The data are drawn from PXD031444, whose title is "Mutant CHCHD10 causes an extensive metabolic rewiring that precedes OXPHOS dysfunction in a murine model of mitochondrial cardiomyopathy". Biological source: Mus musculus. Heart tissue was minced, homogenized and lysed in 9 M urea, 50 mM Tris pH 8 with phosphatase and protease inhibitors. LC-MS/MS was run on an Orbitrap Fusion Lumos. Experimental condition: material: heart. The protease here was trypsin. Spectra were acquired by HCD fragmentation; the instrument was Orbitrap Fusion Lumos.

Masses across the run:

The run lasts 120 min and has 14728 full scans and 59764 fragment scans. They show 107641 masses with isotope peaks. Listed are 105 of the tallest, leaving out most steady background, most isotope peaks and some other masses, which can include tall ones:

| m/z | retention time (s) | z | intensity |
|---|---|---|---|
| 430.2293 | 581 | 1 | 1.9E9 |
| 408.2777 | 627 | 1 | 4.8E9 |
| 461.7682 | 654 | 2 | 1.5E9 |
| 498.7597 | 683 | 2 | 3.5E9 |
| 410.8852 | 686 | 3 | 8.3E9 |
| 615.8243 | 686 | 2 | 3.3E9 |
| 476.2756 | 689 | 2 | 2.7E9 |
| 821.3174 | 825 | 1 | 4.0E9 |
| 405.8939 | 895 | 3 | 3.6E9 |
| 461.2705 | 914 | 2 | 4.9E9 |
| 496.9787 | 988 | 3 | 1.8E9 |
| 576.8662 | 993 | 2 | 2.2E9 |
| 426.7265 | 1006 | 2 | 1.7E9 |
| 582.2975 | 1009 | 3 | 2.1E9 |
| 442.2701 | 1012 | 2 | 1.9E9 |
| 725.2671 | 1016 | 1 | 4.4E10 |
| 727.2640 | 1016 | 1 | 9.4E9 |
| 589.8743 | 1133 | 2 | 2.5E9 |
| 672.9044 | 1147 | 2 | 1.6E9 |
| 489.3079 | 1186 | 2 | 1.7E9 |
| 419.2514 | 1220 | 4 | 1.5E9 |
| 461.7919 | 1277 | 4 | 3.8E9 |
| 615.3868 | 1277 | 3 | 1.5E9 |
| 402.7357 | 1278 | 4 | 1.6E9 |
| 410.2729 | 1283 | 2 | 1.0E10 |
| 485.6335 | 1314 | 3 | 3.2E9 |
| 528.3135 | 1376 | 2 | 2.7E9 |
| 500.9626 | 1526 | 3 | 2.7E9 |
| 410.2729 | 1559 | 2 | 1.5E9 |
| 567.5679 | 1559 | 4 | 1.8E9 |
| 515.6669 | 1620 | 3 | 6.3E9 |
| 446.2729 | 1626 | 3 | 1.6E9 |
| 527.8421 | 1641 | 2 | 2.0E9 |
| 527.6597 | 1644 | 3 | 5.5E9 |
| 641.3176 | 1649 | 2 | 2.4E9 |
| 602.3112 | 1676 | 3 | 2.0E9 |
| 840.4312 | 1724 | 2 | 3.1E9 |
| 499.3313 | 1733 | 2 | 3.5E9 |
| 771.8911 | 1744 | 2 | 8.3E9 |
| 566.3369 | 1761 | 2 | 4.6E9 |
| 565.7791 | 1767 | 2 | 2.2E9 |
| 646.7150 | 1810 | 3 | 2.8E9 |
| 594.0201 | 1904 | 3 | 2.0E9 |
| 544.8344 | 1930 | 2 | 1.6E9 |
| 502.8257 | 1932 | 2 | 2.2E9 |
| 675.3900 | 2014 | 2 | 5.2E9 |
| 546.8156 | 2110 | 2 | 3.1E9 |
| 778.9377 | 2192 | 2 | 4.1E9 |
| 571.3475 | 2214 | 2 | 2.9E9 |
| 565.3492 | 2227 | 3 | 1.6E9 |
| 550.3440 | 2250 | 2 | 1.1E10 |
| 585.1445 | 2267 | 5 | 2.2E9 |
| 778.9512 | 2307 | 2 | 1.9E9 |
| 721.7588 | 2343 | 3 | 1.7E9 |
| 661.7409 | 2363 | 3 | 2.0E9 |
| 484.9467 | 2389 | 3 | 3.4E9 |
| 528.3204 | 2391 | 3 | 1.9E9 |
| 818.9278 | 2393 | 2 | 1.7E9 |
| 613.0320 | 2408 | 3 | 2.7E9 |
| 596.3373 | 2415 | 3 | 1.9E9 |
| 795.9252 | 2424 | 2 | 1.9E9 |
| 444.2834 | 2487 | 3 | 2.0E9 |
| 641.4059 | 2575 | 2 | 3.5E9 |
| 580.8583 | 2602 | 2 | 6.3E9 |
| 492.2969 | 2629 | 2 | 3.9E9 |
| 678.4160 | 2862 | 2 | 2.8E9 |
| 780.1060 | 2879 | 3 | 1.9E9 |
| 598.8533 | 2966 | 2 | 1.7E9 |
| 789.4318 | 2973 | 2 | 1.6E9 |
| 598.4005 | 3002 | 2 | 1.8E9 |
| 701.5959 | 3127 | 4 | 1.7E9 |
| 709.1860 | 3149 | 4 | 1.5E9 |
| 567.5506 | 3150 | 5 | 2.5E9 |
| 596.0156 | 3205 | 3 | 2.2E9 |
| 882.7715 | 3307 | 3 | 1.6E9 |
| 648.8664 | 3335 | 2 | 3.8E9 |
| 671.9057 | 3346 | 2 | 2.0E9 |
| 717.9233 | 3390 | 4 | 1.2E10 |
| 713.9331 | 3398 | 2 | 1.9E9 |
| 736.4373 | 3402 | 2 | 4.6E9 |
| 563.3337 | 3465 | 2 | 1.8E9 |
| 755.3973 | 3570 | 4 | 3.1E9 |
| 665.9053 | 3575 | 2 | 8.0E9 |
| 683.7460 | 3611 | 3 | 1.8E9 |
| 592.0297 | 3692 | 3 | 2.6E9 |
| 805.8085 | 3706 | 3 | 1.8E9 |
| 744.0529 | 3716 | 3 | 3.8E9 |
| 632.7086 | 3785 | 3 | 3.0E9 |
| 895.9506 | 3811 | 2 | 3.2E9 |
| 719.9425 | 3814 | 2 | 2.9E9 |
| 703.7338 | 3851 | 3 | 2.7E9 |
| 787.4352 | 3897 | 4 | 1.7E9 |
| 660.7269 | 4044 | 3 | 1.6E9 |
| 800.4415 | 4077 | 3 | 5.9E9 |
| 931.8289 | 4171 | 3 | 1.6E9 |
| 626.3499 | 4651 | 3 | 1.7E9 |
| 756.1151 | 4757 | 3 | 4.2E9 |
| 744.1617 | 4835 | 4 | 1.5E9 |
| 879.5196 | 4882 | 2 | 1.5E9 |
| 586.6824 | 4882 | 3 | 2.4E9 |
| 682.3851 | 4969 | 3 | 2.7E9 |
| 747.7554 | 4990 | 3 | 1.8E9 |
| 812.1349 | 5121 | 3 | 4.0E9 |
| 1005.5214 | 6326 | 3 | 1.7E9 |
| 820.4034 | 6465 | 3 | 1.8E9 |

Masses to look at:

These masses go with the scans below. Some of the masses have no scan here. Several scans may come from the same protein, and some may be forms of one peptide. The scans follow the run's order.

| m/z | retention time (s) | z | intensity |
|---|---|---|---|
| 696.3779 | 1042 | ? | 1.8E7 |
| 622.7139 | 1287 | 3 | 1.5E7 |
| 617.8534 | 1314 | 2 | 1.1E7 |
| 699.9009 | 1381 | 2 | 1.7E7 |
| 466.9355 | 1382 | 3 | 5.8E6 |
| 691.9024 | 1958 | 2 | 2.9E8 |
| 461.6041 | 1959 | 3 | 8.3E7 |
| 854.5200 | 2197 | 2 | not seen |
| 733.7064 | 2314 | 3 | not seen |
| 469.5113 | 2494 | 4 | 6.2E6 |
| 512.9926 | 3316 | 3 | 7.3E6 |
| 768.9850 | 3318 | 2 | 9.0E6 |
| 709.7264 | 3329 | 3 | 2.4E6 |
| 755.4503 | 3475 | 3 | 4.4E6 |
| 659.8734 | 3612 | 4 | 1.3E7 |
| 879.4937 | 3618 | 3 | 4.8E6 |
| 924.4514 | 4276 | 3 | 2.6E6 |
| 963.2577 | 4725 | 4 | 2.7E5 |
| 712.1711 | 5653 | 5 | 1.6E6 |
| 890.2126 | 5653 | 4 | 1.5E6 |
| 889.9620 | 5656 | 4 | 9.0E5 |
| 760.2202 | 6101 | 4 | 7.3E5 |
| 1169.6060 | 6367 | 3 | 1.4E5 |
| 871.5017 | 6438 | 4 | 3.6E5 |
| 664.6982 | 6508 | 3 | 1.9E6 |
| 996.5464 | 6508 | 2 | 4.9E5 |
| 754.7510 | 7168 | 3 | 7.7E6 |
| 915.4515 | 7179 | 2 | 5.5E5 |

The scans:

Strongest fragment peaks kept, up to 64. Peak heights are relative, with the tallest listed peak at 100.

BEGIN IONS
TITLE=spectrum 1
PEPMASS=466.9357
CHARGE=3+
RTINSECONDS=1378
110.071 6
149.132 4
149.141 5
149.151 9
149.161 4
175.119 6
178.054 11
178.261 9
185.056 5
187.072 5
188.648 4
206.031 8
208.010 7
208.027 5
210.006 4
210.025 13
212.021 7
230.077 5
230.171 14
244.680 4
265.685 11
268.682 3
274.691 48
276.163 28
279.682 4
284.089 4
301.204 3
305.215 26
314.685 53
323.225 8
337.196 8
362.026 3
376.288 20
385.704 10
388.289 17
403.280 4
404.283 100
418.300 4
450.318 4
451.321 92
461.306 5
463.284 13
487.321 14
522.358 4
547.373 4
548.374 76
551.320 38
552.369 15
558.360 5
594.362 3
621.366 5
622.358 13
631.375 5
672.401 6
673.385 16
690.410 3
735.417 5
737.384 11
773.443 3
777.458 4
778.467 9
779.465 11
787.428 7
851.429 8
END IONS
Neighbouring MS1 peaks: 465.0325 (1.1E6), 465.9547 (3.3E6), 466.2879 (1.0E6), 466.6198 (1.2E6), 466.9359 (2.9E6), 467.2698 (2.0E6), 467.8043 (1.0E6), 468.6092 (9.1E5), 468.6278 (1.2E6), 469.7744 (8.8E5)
Proposed peptide: [TMTpro]-VM[Oxidation]ADNPK[TMTpro] [0.99]
Protein: Enoyl-CoA delta isomerase 1, mitochondrial (Eci1, P42125)
Annotation:
187.072 internal AD
230.077 internal DN
274.691 y2++
305.215 cleaved tag
376.288 a1+
404.283 b1+
451.321 y1+
487.321 b2-CH4SO+
548.374 y2+
551.320 b2+
558.360 b3-CH4SO+
594.362 a3+
622.358 b3+
673.385 b4-CH4SO+
737.384 b4+
787.428 b5-CH4SO+
851.429 b5+

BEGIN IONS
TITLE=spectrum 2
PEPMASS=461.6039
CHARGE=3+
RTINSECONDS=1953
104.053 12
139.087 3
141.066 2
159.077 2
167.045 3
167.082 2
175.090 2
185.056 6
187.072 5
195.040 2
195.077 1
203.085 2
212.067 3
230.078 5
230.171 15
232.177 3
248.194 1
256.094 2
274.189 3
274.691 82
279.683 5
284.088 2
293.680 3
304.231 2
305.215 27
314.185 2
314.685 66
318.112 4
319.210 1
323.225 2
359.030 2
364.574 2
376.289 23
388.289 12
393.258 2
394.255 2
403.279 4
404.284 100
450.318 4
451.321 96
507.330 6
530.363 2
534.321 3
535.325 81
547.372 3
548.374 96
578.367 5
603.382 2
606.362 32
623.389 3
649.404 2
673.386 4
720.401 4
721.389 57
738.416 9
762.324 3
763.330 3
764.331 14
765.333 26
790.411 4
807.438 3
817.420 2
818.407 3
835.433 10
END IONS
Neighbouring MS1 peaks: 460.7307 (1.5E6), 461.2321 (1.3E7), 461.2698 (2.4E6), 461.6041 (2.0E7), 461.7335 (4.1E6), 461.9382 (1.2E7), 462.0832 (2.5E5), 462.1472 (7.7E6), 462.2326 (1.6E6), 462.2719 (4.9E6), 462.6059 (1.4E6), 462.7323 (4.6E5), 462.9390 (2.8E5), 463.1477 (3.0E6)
Relative to scan 1, the neutral mass is about 16.00 Da lighter. Shared peaks include that scan's b1+, y1+, y2+ and y2++. Moved by the same mass: that scan's b2+ to 535.325, b3+ to 606.362, b4+ to 721.389, b5+ to 835.433.
Proposed peptide: [TMTpro]-VMADNPK[TMTpro] [0.99]
Protein: Enoyl-CoA delta isomerase 1, mitochondrial (Eci1, P42125)
Annotation:
104.053 imm. M
159.077 internal AD-CO
175.090 internal MA-CO
187.072 internal AD
203.085 internal MA
230.078 internal DN
274.691 y2++
305.215 cleaved tag
318.112 internal MAD
376.289 a1+
404.284 b1+
451.321 y1+
507.330 a2+
530.363 y2-H2O+
535.325 b2+
548.374 y2+
578.367 a3+
606.362 b3+
721.389 b4+
807.438 a5+
817.420 b5-H2O+
818.407 b5-NH3+
835.433 b5+

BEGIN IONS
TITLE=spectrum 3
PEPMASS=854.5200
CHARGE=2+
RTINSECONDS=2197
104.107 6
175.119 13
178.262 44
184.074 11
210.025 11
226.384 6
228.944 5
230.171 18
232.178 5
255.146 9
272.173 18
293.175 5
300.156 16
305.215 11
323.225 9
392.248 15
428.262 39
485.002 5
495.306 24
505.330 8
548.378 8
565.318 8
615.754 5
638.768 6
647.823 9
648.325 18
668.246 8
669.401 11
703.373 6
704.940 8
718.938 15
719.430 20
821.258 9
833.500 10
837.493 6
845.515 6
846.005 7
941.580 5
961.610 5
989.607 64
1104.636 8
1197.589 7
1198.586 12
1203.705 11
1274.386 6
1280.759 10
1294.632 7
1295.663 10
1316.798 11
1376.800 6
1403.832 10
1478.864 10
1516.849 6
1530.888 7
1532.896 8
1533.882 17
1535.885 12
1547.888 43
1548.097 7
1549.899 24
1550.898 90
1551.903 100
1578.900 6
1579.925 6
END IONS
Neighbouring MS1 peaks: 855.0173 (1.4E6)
Proposed peptide: [TMTpro]-SIVDK[TMTpro]EGVPR [0.99]
Protein: Eukaryotic translation initiation factor 3 subunit C (Eif3c, Q8R1B4)
Annotation:
175.119 y1+
255.146 y2-NH3+
272.173 y2+
305.215 cleaved tag
392.248 b1+
428.262 y4+
495.306 y6++
505.330 b2+
669.401 b7++
718.938 b8++
719.430 b4+
845.515 parent-H2O++
846.005 parent-NH3++
989.607 y6+
1104.636 y7+
1203.705 y8+
1280.759 b6+
1316.798 y9+

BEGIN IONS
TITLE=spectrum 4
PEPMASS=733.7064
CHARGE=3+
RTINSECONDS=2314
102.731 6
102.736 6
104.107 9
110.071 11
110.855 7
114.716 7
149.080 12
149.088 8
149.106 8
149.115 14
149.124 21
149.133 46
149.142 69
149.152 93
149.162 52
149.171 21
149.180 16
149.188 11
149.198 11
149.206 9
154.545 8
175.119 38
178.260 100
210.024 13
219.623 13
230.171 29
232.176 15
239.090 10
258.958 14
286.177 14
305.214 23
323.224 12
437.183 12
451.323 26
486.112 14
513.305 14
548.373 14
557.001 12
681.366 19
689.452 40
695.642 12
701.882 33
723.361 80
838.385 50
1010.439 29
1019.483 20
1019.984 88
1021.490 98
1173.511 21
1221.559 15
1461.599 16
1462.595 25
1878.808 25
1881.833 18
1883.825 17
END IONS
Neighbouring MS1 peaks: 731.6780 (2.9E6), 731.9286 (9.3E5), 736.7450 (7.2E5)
Proposed peptide: [TMTpro]-K[TMTpro]GAC[Carbamidomethyl]YGDDAC[Carbamidomethyl]FVAR picked at isotope +1 [0.90]
Protein: Protein phosphatase PTC7 homolog (Pptc7, Q6NVE9)
Annotation:
175.119 y1+
305.214 cleaved tag
513.305 b4++
723.361 y6+
838.385 y7+
1010.439 y9+
1173.511 y10+
1461.599 y13+
1462.595 y13+ iso1

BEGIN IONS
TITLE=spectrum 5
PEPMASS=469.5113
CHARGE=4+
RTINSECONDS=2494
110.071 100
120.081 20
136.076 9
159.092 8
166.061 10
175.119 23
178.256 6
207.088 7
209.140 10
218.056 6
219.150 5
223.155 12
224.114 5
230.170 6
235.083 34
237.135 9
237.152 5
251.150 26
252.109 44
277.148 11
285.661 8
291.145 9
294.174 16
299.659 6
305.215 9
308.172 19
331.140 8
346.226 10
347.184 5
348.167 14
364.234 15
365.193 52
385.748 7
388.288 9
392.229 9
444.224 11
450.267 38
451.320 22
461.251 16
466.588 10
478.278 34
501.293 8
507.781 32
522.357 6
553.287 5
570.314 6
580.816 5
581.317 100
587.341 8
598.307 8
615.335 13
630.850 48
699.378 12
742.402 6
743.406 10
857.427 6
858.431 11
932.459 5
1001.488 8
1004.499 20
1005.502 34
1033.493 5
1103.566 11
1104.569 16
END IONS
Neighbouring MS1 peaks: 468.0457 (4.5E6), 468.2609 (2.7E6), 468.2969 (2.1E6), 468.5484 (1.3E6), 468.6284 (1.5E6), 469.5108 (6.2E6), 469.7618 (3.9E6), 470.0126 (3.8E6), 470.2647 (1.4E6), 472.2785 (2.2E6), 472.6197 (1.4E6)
Proposed peptide: NHLLHVFDEYK[TMTpro]R [0.99]
Protein: Annexin A4 (Anxa4, P97429)
Annotation:
110.071 imm. H
120.081 imm. F
136.076 imm. Y
175.119 y1+
209.140 internal HV-CO
223.155 internal HL-CO
224.114 a2+
235.083 b2-NH3+
237.135 internal HV
251.150 internal HL
252.109 b2+
299.659 b5-NH3++
305.215 cleaved tag
308.172 b5++
347.184 b3-H2O+
348.167 b3-NH3+
364.234 internal HLL
365.193 b3+
385.748 y3++
450.267 y4++
461.251 b4-NH3+
466.588 y8+++
478.278 b4+
501.293 internal HLLH
507.781 y5++
581.317 y6++
587.341 a5+
598.307 b5-NH3+
615.335 b5+
630.850 y7++
699.378 y8++

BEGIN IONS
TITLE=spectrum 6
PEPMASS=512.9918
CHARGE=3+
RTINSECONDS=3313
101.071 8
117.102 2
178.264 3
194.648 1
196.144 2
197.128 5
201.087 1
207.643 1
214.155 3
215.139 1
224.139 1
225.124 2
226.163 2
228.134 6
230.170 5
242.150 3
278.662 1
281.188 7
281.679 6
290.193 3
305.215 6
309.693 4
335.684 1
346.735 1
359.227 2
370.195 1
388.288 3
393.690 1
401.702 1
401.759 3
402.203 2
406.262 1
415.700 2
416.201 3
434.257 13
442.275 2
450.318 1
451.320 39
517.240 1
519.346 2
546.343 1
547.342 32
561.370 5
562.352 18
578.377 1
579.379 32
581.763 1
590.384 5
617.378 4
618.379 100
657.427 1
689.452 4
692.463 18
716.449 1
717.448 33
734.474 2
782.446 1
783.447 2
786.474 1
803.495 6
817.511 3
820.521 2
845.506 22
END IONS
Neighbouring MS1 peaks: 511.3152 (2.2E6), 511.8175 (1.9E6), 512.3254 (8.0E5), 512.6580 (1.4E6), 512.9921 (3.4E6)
Proposed peptide: [TMTpro]-ELAVQIQK[TMTpro] [0.99]
Protein: Eukaryotic initiation factor 4A-III (Eif4a3, Q91VC3)
Annotation:
101.071 imm. Q
214.155 internal QI-CO
226.163 y1++
228.134 internal VQ
242.150 internal QI
281.679 y2-NH3++
290.193 y2++
305.215 cleaved tag
346.735 y3++
406.262 a1+
434.257 b1+
451.320 y1+
519.346 a2+
547.342 b2+
561.370 y2-H2O+
562.352 y2-NH3+
579.379 y2+
590.384 a3+
618.379 b3+
689.452 a4+
692.463 y3+
717.448 b4+
803.495 y4-NH3+
817.511 a5+
820.521 y4+
845.506 b5+

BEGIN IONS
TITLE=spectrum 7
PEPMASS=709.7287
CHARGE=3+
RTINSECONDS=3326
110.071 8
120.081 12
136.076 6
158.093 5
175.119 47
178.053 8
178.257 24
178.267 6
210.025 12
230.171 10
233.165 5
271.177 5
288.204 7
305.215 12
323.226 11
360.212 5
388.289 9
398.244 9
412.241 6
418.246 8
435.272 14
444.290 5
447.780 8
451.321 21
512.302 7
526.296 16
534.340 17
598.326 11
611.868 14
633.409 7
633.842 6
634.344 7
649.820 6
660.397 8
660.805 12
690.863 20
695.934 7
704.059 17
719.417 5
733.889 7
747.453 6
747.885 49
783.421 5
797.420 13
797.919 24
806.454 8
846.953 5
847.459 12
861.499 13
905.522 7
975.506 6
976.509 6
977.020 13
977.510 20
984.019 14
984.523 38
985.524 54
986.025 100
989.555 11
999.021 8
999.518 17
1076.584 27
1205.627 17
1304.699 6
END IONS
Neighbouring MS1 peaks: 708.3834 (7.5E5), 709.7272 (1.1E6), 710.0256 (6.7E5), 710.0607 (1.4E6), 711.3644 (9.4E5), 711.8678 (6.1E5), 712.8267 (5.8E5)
Proposed peptide: [TMTpro]-RFQSVESGANNVVFIR [0.99]
Protein: THUMP domain-containing protein 1 (Thumpd1, Q99J36)
Annotation:
120.081 imm. F
158.093 y1-NH3+
175.119 y1+
271.177 y2-NH3+
288.204 y2+
305.215 cleaved tag
360.212 b3-NH3++
412.241 b4++
418.246 y3-NH3+
435.272 y3+
526.296 b6++
534.340 y4+
598.326 b8++
633.409 y5+
633.842 b9++
634.344 b9++ iso1
690.863 b10++
719.417 b3-NH3+
747.453 y6+
747.885 b11++
797.420 b12++
797.919 b12++ iso1
806.454 b4-NH3+
846.953 b13++
861.499 y7+
905.522 b5-NH3+
989.555 y9+
1076.584 y10+
1205.627 y11+
1304.699 y12+

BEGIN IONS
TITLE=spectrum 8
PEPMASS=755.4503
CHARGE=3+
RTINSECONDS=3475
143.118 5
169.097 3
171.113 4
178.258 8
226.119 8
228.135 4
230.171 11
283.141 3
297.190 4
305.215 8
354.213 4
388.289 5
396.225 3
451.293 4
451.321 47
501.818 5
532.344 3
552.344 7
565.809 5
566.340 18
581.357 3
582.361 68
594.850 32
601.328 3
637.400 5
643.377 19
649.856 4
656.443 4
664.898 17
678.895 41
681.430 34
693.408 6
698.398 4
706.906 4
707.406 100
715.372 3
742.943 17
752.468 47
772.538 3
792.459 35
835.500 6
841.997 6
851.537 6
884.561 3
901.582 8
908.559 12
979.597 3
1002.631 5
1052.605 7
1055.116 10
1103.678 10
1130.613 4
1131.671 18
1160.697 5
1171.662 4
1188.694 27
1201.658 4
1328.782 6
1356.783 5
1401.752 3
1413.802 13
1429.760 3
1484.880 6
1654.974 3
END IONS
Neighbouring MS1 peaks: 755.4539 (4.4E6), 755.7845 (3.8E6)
Proposed peptide: [TMTpro]-RVLVETEGPAGVAVMK[TMTpro] [0.99]
Protein: Enoyl-CoA delta isomerase 1, mitochondrial (Eci1, P42125)
Annotation:
143.118 internal VA-CO
169.097 internal PA
171.113 internal VA
226.119 internal GPA
228.135 internal AGV
283.141 internal GPAG
305.215 cleaved tag
396.225 internal PAGVA
451.293 b5++
451.321 y1+
501.818 b6++
566.340 b7++
582.361 y2+
594.850 b8++
643.377 b9++
656.443 b3-NH3+
678.895 b10++
681.430 y3+
698.398 b11-H2O++
707.406 b11++
752.468 y4+
772.538 b4+
792.459 b13++
841.997 b14++
851.537 y5+
884.561 b5-NH3+
901.582 b5+
908.559 y6+
979.597 y7+
1002.631 b6+
1103.678 a7+
1131.671 b7+
1160.697 a8+
1171.662 b8-NH3+
1188.694 b8+
1328.782 a10+
1356.783 b10+
1413.802 b11+

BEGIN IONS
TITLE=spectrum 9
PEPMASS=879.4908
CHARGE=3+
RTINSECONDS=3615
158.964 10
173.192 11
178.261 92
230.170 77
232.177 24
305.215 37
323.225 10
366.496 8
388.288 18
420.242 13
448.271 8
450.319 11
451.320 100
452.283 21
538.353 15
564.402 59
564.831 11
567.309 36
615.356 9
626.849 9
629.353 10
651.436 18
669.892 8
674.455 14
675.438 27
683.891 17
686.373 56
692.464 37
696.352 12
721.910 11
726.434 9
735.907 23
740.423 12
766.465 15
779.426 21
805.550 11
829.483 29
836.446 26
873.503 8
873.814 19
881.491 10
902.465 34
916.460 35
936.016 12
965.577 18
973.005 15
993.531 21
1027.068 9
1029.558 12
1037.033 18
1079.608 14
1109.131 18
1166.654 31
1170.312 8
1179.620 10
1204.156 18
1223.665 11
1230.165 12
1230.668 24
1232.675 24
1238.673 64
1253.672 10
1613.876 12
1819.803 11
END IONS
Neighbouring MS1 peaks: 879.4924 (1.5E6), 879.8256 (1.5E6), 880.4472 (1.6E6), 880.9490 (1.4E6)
Proposed peptide: [TMTpro]-FDEK[TMTpro]ENVSNC[Carbamidomethyl]IQLK[TMTpro] [0.99]
Protein: Malignant T-cell-amplified sequence 1 (Mcts1, Q9DB27)
Annotation:
305.215 cleaved tag
451.320 y1+
452.283 b1+
564.402 y2+
564.831 b4++
567.309 b2+
629.353 b5++
674.455 y3-H2O+
675.438 y3-NH3+
686.373 b6++
692.464 y3+
696.352 b3+
735.907 b7++
779.426 b8++
805.550 y4+
836.446 b9++
873.814 parent-NH3+++
916.460 b10++
965.577 y5+
973.005 b11++
1027.068 y12-NH3++
1037.033 b12++
1166.654 y7+

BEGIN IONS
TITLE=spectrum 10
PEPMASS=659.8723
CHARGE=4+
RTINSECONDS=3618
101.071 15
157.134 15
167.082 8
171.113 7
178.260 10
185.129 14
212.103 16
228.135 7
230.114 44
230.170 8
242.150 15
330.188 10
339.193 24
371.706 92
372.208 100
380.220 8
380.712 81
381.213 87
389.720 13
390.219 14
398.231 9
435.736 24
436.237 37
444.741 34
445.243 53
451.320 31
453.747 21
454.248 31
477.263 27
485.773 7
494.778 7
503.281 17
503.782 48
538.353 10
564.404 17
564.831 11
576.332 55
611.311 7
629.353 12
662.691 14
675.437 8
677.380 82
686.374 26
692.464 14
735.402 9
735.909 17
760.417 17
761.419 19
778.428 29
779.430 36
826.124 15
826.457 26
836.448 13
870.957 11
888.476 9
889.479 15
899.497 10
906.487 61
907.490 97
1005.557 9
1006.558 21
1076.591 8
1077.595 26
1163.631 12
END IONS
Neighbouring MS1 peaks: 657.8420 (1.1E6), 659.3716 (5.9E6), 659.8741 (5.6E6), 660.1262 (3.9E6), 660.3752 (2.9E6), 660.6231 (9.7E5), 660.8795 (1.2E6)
The same neutral mass as scan 9, in a different charge state and at about the same time. Recurring here: scan 9's b5++, b6++, b7++, b8++, b9++, y1+, y2+ and y3+.
Proposed peptide: [TMTpro]-FDEK[TMTpro]ENVSNC[Carbamidomethyl]IQLK[TMTpro] [0.99]
Protein: Malignant T-cell-amplified sequence 1 (Mcts1, Q9DB27)
Annotation:
101.071 imm. Q
451.320 y1+
564.404 y2+
564.831 b4++
629.353 b5++
675.437 y3-NH3+
686.374 b6++
692.464 y3+
735.909 b7++
779.430 b8++
836.448 b9++

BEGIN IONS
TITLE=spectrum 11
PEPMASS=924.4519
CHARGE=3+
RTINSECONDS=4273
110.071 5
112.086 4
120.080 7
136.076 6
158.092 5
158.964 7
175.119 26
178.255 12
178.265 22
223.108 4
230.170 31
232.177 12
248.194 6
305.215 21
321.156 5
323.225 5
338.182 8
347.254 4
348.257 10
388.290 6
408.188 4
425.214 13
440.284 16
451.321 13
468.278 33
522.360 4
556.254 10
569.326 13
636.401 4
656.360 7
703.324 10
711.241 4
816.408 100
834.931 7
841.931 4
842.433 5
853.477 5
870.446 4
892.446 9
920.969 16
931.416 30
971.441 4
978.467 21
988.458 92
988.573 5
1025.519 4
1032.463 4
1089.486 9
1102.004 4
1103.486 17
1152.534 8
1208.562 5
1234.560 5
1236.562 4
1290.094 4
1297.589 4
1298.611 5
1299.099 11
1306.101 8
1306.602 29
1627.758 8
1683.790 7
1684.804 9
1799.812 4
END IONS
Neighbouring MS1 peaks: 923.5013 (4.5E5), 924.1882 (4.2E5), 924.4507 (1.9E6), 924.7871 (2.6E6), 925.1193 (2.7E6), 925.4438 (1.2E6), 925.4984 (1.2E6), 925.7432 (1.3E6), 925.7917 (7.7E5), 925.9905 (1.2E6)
Proposed peptide: [TMTpro]-YTSC[Carbamidomethyl]DTGFK[TMTpro]DGDLFMSYR [0.99]
Protein: Cytosolic purine 5'-nucleotidase (Nt5c2, Q3V1L4)
Annotation:
112.086 imm. R-NH3
120.080 imm. F
136.076 imm. Y
158.092 y1-NH3+
175.119 y1+
305.215 cleaved tag
321.156 y2-NH3+
338.182 y2+
408.188 y3-NH3+
425.214 y3+
440.284 a1+
468.278 b1+
556.254 y4+
569.326 b2+
656.360 b3+
703.324 y5+
816.408 y6+
834.931 b9++
841.931 y11++
842.433 y11++ iso1
870.446 y12++
892.446 b10++
931.416 b5+
978.467 b12++
988.458 y8+
1032.463 b6+
1089.486 b7+
1102.004 y16++
1103.486 y9+
1152.534 y17++
1208.562 a8+
1236.562 b8+

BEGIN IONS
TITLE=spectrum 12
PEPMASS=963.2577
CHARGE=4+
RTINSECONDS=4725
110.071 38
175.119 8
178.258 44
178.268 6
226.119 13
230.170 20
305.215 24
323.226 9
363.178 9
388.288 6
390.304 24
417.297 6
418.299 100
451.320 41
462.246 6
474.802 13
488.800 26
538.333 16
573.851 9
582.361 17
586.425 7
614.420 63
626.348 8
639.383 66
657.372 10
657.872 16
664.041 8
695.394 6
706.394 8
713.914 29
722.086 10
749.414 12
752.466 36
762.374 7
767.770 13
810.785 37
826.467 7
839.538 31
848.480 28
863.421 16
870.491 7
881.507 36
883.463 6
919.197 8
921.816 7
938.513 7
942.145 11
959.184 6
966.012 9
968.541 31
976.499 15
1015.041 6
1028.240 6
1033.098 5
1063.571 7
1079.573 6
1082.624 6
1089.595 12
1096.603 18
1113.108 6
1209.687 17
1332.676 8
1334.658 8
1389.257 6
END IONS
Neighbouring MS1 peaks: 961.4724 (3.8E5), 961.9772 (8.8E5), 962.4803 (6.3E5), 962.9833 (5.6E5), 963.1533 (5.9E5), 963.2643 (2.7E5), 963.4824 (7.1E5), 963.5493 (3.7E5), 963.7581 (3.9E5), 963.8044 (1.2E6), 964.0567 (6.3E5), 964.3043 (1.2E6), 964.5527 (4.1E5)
Proposed peptide: [TMTpro]-NFGEEK[TMTpro]IPQSHIQQIC[Carbamidomethyl]ENILTSGENLSR [0.90]
Protein: Glutathione S-transferase LANCL1 (Lancl1, O89112)
Annotation:
110.071 imm. H
175.119 y1+
305.215 cleaved tag
538.333 a2+
657.372 b6++
657.872 b6++ iso1
706.394 b13+++
713.914 b7++
762.374 y7+
826.467 b9++
863.421 y8+
938.513 b11++
976.499 y9+
1089.595 y10+
1332.676 y12+

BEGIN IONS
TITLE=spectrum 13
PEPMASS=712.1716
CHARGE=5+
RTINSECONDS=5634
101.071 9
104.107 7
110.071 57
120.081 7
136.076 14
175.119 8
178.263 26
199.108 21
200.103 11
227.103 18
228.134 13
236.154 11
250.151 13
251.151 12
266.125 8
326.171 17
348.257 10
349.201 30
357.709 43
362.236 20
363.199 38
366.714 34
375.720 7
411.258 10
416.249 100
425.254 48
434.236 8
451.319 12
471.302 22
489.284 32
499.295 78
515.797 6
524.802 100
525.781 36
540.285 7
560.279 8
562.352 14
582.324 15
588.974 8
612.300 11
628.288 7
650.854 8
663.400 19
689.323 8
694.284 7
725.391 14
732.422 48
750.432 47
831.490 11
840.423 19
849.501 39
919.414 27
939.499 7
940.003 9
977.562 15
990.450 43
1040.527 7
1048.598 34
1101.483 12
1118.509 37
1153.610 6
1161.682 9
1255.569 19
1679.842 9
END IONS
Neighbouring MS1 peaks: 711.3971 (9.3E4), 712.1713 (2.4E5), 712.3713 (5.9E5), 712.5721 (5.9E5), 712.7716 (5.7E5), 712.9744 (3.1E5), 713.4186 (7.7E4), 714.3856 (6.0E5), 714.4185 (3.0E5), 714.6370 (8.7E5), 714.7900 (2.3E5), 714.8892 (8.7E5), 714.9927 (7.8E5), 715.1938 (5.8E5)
Proposed peptide: [TMTpro]-GHPEPLDLHLGM[Oxidation]FLPTLLHQATEEQQER [0.99]
Protein: Acyl-coenzyme A oxidase (Q8C168)
Annotation:
101.071 imm. Q
110.071 imm. H
120.081 imm. F
175.119 y1+
250.151 b2++
326.171 internal PLD
362.236 b1+
363.199 b4++
434.236 b9+++
471.302 a2+
499.295 b2+
525.781 b7++
560.279 y4+
582.324 b8++
588.974 b13+++
628.288 y10++
650.854 b9++
689.323 y5+
725.391 b4+
840.423 y14++
919.414 y7+
939.499 b14++
940.003 b14++ iso1
990.450 y8+
1101.483 y9-NH3+
1118.509 y9+
1255.569 y10+
1679.842 y14+

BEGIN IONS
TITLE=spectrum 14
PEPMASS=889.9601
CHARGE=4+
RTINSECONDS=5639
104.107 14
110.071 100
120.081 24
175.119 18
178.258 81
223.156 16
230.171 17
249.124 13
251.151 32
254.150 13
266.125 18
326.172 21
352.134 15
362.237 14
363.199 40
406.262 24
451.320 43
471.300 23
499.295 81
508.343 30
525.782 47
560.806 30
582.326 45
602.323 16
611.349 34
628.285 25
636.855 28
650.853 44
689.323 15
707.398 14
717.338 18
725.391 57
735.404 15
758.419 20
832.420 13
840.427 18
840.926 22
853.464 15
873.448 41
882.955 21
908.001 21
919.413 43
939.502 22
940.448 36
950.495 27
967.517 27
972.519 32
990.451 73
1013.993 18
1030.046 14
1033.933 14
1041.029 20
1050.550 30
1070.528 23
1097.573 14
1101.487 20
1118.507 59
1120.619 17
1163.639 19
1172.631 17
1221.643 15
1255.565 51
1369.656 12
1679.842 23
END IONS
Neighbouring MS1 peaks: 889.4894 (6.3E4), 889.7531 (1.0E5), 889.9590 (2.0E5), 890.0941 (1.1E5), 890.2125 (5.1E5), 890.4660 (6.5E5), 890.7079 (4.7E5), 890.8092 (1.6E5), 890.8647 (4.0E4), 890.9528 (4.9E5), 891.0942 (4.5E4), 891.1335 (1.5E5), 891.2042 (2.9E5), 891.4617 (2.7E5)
The same neutral mass as scan 13, in a different charge state and at about the same time. The peaks in common include scan 13's y5+, y7+, y8+, y9+, y10+, y10++, y14+ and y14++.
Proposed peptide: [TMTpro]-GHPEPLDLHLGM[Oxidation]FLPTLLHQATEEQQER [0.99]
Protein: Acyl-coenzyme A oxidase (Q8C168)
Annotation:
110.071 imm. H
120.081 imm. F
175.119 y1+
223.156 internal LH-CO
251.151 internal LH
266.125 internal HQ
326.172 internal PLD
352.134 internal GM[Oxidation]F
362.237 b1+
363.199 b4++
471.300 a2+
499.295 b2+
525.782 b7++
582.326 b8++
628.285 y10++
650.853 b9++
689.323 y5+
707.398 b10++
725.391 b4+
840.427 y14++
840.926 y14++ iso1
882.955 b13++
919.413 y7+
939.502 b14++
990.451 y8+
1050.550 b7+
1101.487 y9-NH3+
1118.507 y9+
1163.639 b8+
1255.565 y10+
1679.842 y14+

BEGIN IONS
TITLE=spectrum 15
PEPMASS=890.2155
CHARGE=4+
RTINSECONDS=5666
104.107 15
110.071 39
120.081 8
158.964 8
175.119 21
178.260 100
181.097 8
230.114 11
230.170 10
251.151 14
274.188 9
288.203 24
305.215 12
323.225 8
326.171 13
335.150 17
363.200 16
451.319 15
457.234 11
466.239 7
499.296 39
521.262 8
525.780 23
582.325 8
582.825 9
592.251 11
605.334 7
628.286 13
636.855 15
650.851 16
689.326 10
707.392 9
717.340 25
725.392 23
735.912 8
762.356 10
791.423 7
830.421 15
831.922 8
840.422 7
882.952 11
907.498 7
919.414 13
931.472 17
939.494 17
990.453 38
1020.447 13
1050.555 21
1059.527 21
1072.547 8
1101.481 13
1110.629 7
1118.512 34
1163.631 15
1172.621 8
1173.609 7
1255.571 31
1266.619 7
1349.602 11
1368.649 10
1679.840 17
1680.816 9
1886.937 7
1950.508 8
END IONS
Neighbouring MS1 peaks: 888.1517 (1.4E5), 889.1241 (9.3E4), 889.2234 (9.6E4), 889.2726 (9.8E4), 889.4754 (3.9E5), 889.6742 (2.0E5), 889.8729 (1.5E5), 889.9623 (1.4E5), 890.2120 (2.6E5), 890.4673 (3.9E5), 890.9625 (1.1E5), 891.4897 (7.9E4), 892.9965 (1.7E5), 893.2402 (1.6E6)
Proposed peptide: [TMTpro]-GHPEPLDLHLGM[Oxidation]FLPTLLHQATEEQQER picked at isotope +1 [0.99]
Protein: Acyl-coenzyme A oxidase (Q8C168)
Annotation:
110.071 imm. H
120.081 imm. F
175.119 y1+
251.151 internal LH
305.215 cleaved tag
326.171 internal PLD
363.200 b4++
499.296 b2+
525.780 b7++
582.325 b8++
582.825 b8++ iso1
628.286 y10++
650.851 b9++
689.326 y5+
707.392 b10++
725.392 b4+
735.912 b11++
831.922 y14-NH3++
840.422 y14++
882.952 b13++
919.414 y7+
939.494 b14++
990.453 y8+
1050.555 b7+
1101.481 y9-NH3+
1118.512 y9+
1163.631 b8+
1255.571 y10+
1368.649 y11+
1679.840 y14+

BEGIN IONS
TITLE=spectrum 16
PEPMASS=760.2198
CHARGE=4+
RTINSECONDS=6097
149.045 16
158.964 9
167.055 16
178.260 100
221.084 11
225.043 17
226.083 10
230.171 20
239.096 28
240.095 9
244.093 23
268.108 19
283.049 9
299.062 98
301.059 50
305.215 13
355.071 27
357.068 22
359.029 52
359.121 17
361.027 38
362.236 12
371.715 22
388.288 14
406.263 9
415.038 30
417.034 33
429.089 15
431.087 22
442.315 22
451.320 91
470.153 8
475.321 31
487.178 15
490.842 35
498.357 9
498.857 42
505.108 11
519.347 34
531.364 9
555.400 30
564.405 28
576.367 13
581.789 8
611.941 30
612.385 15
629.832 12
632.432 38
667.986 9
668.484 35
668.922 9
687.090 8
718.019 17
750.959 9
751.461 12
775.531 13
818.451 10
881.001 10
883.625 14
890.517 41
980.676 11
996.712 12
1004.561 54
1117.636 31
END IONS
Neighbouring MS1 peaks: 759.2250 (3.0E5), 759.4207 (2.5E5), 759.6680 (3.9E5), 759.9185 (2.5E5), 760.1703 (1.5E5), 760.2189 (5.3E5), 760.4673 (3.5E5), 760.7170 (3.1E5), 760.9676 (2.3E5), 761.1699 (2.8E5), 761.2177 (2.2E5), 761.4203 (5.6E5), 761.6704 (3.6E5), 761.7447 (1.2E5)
Proposed peptide: [TMTpro]-TILEENIQDQDVLLLIK[TMTpro]K[TMTpro] [0.90]
Protein: Ubiquitin-associated domain-containing protein 1 (Ubac1, Q8VDI7)
Annotation:
305.215 cleaved tag
359.121 internal DQD
406.263 b1+
442.315 y2++
451.320 y1+
487.178 internal QDQD
498.857 y3++
519.347 b2+
555.400 y4++
611.941 y5++
632.432 b3+
668.484 y6++
718.019 y7++
775.531 y8++
883.625 y2+
890.517 b5+
996.712 y3+
1004.561 b6+
1117.636 b7+

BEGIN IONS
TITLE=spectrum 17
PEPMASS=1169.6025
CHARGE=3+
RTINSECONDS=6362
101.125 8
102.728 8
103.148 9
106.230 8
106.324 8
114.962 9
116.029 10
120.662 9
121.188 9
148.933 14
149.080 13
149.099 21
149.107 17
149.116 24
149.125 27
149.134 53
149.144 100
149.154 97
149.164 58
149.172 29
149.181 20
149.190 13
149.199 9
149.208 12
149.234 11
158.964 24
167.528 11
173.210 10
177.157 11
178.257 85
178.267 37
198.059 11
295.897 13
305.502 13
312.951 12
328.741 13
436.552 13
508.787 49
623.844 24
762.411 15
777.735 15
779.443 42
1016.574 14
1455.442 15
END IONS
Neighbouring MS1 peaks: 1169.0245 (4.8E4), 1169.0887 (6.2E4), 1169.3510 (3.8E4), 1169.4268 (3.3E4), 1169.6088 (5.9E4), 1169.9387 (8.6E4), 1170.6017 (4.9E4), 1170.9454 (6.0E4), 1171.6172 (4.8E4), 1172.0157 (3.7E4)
Proposed peptide: [TMTpro]-QQDLNIMVLASSSTVVMQDESFPAC[Carbamidomethyl]K[TMTpro] [0.60]; else none of these [0.40]
Protein: Microtubule-associated protein 1B (Map1b, P14873), if the peptide is right
Annotation:
762.411 y4-NH3+
779.443 y4+
1016.574 b6+

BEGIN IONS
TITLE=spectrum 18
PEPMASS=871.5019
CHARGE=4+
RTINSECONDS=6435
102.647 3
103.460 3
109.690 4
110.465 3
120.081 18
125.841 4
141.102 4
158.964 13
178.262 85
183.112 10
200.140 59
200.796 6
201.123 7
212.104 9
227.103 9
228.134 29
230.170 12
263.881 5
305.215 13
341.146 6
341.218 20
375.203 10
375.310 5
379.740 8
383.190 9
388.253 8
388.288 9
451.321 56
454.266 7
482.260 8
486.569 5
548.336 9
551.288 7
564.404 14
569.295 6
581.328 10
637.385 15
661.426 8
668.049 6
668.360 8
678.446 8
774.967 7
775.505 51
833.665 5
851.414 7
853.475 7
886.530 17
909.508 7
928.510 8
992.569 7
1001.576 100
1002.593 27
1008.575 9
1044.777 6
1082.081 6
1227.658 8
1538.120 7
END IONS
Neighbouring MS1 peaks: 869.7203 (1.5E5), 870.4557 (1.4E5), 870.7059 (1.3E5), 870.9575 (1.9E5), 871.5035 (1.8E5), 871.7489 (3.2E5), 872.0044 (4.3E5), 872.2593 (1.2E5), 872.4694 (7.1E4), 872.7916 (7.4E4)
Proposed peptide: NLISPDLGVVFLNVPENLK[TMTpro]DPEPNIK[TMTpro] [0.90]
Protein: Microtubule-associated protein 1B (Map1b, P14873)
Annotation:
120.081 imm. F
183.112 internal IS-H2O
200.140 a2+
201.123 internal IS
212.104 internal PN
227.103 internal PE
228.134 b2+
305.215 cleaved tag
341.146 internal PEN
341.218 b3+
375.203 internal FLN
379.740 y4-NH3++
383.190 internal PDLG
388.253 y4++
451.321 y1+
482.260 internal PDLGV
548.336 internal K[TMTpro]D
564.404 y2+
581.328 internal PDLGVV
661.426 y3-NH3+
668.049 y12+++
678.446 y3+
774.967 y8++
775.505 y4+
886.530 y5-H2O+
909.508 b9+
992.569 y12-H2O++
1008.575 b10+

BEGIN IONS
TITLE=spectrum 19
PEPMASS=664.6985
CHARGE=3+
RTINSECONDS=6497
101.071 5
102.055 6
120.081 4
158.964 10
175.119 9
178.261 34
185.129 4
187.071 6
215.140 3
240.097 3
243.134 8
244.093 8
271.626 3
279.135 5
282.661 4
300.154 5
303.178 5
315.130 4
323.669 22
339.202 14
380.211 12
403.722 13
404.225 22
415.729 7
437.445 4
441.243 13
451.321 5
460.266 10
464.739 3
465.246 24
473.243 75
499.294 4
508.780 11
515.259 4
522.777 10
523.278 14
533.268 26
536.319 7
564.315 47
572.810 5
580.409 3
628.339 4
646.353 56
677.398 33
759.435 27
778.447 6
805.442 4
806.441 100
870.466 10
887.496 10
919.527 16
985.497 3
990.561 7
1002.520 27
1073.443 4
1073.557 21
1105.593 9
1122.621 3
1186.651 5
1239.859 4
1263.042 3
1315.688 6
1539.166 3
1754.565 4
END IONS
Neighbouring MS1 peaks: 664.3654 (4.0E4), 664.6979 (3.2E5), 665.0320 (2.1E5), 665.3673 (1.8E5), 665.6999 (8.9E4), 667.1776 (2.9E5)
Proposed peptide: [TMTpro]-C[Carbamidomethyl]VLELADQILETQR [0.99]
Protein: Intercellular adhesion molecule 1 (Icam1, P13597)
Annotation:
101.071 imm. Q
102.055 imm. E
175.119 y1+
185.129 internal LA
187.071 internal AD
215.140 internal LE-CO
243.134 internal LE
244.093 internal DQ
300.154 internal LAD
303.178 y2+
315.130 internal ADQ
404.225 y3+
465.246 b1+
515.259 y4-H2O+
533.268 y4+
536.319 a2+
564.315 b2+
628.339 y5-H2O+
646.353 y5+
677.398 b3+
759.435 y6+
778.447 a4+
806.441 b4+
870.466 y7-NH3+
887.496 y7+
919.527 b5+
985.497 y8-NH3+
990.561 b6+
1002.520 y8+
1073.557 y9+
1105.593 b7+
1186.651 y10+
1315.688 y11+

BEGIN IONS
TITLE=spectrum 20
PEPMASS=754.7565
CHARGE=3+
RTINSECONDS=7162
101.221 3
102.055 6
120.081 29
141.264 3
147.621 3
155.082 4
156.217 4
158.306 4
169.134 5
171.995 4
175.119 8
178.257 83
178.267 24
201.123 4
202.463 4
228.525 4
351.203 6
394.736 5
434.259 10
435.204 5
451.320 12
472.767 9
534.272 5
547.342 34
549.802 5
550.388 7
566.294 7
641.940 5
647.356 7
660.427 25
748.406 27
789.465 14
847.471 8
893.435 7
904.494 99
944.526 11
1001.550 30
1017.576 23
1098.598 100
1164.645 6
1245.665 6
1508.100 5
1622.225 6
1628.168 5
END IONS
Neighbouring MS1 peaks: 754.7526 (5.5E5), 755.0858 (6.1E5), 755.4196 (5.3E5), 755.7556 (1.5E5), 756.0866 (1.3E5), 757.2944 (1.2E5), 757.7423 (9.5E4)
Proposed peptide: [TMTpro]-ELLEDLFPGPVTLVMER [0.90]
Protein: Threonylcarbamoyl-AMP synthase (Yrdc, Q3U5F4)
Annotation:
102.055 imm. E
120.081 imm. F
155.082 internal PG
175.119 y1+
201.123 internal VT
351.203 internal PGPV
434.259 b1+
435.204 y3+
472.767 y8++
534.272 y4+
547.342 b2+
549.802 y10++
647.356 y5+
660.427 b3+
748.406 y6+
789.465 b4+
847.471 y7+
904.494 b5+
944.526 y8+
1001.550 y9+
1017.576 b6+
1098.598 y10+
1164.645 b7+
1245.665 y11+

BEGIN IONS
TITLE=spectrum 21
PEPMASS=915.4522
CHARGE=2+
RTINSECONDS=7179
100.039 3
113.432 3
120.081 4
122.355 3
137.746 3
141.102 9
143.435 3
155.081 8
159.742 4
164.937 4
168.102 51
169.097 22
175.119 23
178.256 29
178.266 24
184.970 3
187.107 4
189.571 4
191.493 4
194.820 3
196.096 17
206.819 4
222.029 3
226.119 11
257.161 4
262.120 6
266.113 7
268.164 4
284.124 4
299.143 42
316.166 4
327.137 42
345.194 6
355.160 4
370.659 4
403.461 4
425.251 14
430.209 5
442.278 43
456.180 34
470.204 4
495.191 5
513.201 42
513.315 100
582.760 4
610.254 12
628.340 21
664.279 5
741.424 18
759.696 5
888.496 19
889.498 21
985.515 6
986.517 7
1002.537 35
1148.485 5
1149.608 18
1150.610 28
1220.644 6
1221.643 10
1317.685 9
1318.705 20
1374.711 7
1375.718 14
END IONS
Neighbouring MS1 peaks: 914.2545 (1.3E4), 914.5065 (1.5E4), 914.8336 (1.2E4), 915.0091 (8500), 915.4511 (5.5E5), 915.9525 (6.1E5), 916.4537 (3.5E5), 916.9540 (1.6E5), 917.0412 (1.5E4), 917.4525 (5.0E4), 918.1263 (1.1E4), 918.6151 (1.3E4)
Proposed peptide: unidentified

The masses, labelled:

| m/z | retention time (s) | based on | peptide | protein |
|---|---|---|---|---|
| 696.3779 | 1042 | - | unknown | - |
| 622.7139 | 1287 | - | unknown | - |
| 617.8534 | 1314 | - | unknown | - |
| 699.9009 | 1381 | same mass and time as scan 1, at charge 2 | [TMTpro]-VM[Oxidation]ADNPK[TMTpro] | Eci1 |
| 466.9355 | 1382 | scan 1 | [TMTpro]-VM[Oxidation]ADNPK[TMTpro] | Eci1 |
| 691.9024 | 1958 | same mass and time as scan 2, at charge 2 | [TMTpro]-VMADNPK[TMTpro] | Eci1 |
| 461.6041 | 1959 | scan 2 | [TMTpro]-VMADNPK[TMTpro] | Eci1 |
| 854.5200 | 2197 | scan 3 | [TMTpro]-SIVDK[TMTpro]EGVPR | Eif3c |
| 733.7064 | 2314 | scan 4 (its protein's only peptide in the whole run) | [TMTpro]-K[TMTpro]GAC[Carbamidomethyl]YGDDAC[Carbamidomethyl]FVAR picked at isotope +1 | Pptc7 (rests on one peptide) |
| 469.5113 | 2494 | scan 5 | NHLLHVFDEYK[TMTpro]R | Anxa4 |
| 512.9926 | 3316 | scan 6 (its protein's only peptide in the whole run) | [TMTpro]-ELAVQIQK[TMTpro] | Eif4a3 (rests on one peptide) |
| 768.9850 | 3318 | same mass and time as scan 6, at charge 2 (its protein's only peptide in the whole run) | [TMTpro]-ELAVQIQK[TMTpro] | Eif4a3 (rests on one peptide) |
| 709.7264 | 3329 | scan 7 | [TMTpro]-RFQSVESGANNVVFIR | Thumpd1 |
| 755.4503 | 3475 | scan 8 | [TMTpro]-RVLVETEGPAGVAVMK[TMTpro] | Eci1 |
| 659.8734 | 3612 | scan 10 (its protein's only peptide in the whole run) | [TMTpro]-FDEK[TMTpro]ENVSNC[Carbamidomethyl]IQLK[TMTpro] | Mcts1 (rests on one peptide) |
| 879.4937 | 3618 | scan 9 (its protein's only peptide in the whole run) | [TMTpro]-FDEK[TMTpro]ENVSNC[Carbamidomethyl]IQLK[TMTpro] | Mcts1 (rests on one peptide) |
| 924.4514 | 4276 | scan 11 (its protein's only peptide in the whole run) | [TMTpro]-YTSC[Carbamidomethyl]DTGFK[TMTpro]DGDLFMSYR | Nt5c2 (rests on one peptide) |
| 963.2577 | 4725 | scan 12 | [TMTpro]-NFGEEK[TMTpro]IPQSHIQQIC[Carbamidomethyl]ENILTSGENLSR | Lancl1 |
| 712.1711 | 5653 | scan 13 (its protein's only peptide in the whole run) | [TMTpro]-GHPEPLDLHLGM[Oxidation]FLPTLLHQATEEQQER | Acyl-coenzyme A oxidase (Q8C168) (rests on one peptide) |
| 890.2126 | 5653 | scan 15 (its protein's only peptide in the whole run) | [TMTpro]-GHPEPLDLHLGM[Oxidation]FLPTLLHQATEEQQER picked at isotope +1 | Acyl-coenzyme A oxidase (Q8C168) (rests on one peptide) |
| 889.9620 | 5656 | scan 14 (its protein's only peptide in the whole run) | [TMTpro]-GHPEPLDLHLGM[Oxidation]FLPTLLHQATEEQQER | Acyl-coenzyme A oxidase (Q8C168) (rests on one peptide) |
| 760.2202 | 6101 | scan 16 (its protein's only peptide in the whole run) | [TMTpro]-TILEENIQDQDVLLLIK[TMTpro]K[TMTpro] | Ubac1 (rests on one peptide) |
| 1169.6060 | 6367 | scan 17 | [TMTpro]-QQDLNIMVLASSSTVVMQDESFPAC[Carbamidomethyl]K[TMTpro] (uncertain) | Map1b, if the peptide is right |
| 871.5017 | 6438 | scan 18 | NLISPDLGVVFLNVPENLK[TMTpro]DPEPNIK[TMTpro] | Map1b |
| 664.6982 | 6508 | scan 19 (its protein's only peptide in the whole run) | [TMTpro]-C[Carbamidomethyl]VLELADQILETQR | Icam1 (rests on one peptide) |
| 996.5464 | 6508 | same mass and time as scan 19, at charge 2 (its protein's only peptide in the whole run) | [TMTpro]-C[Carbamidomethyl]VLELADQILETQR | Icam1 (rests on one peptide) |
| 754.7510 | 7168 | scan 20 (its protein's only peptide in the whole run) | [TMTpro]-ELLEDLFPGPVTLVMER | Yrdc (rests on one peptide) |
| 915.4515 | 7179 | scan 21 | unknown | - |

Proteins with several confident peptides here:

- Scans 1, 2 and 8: 2 peptides of Enoyl-CoA delta isomerase 1, mitochondrial (Eci1, P42125). These scans cover residues 33-48 and 152-158 of its 289 residues.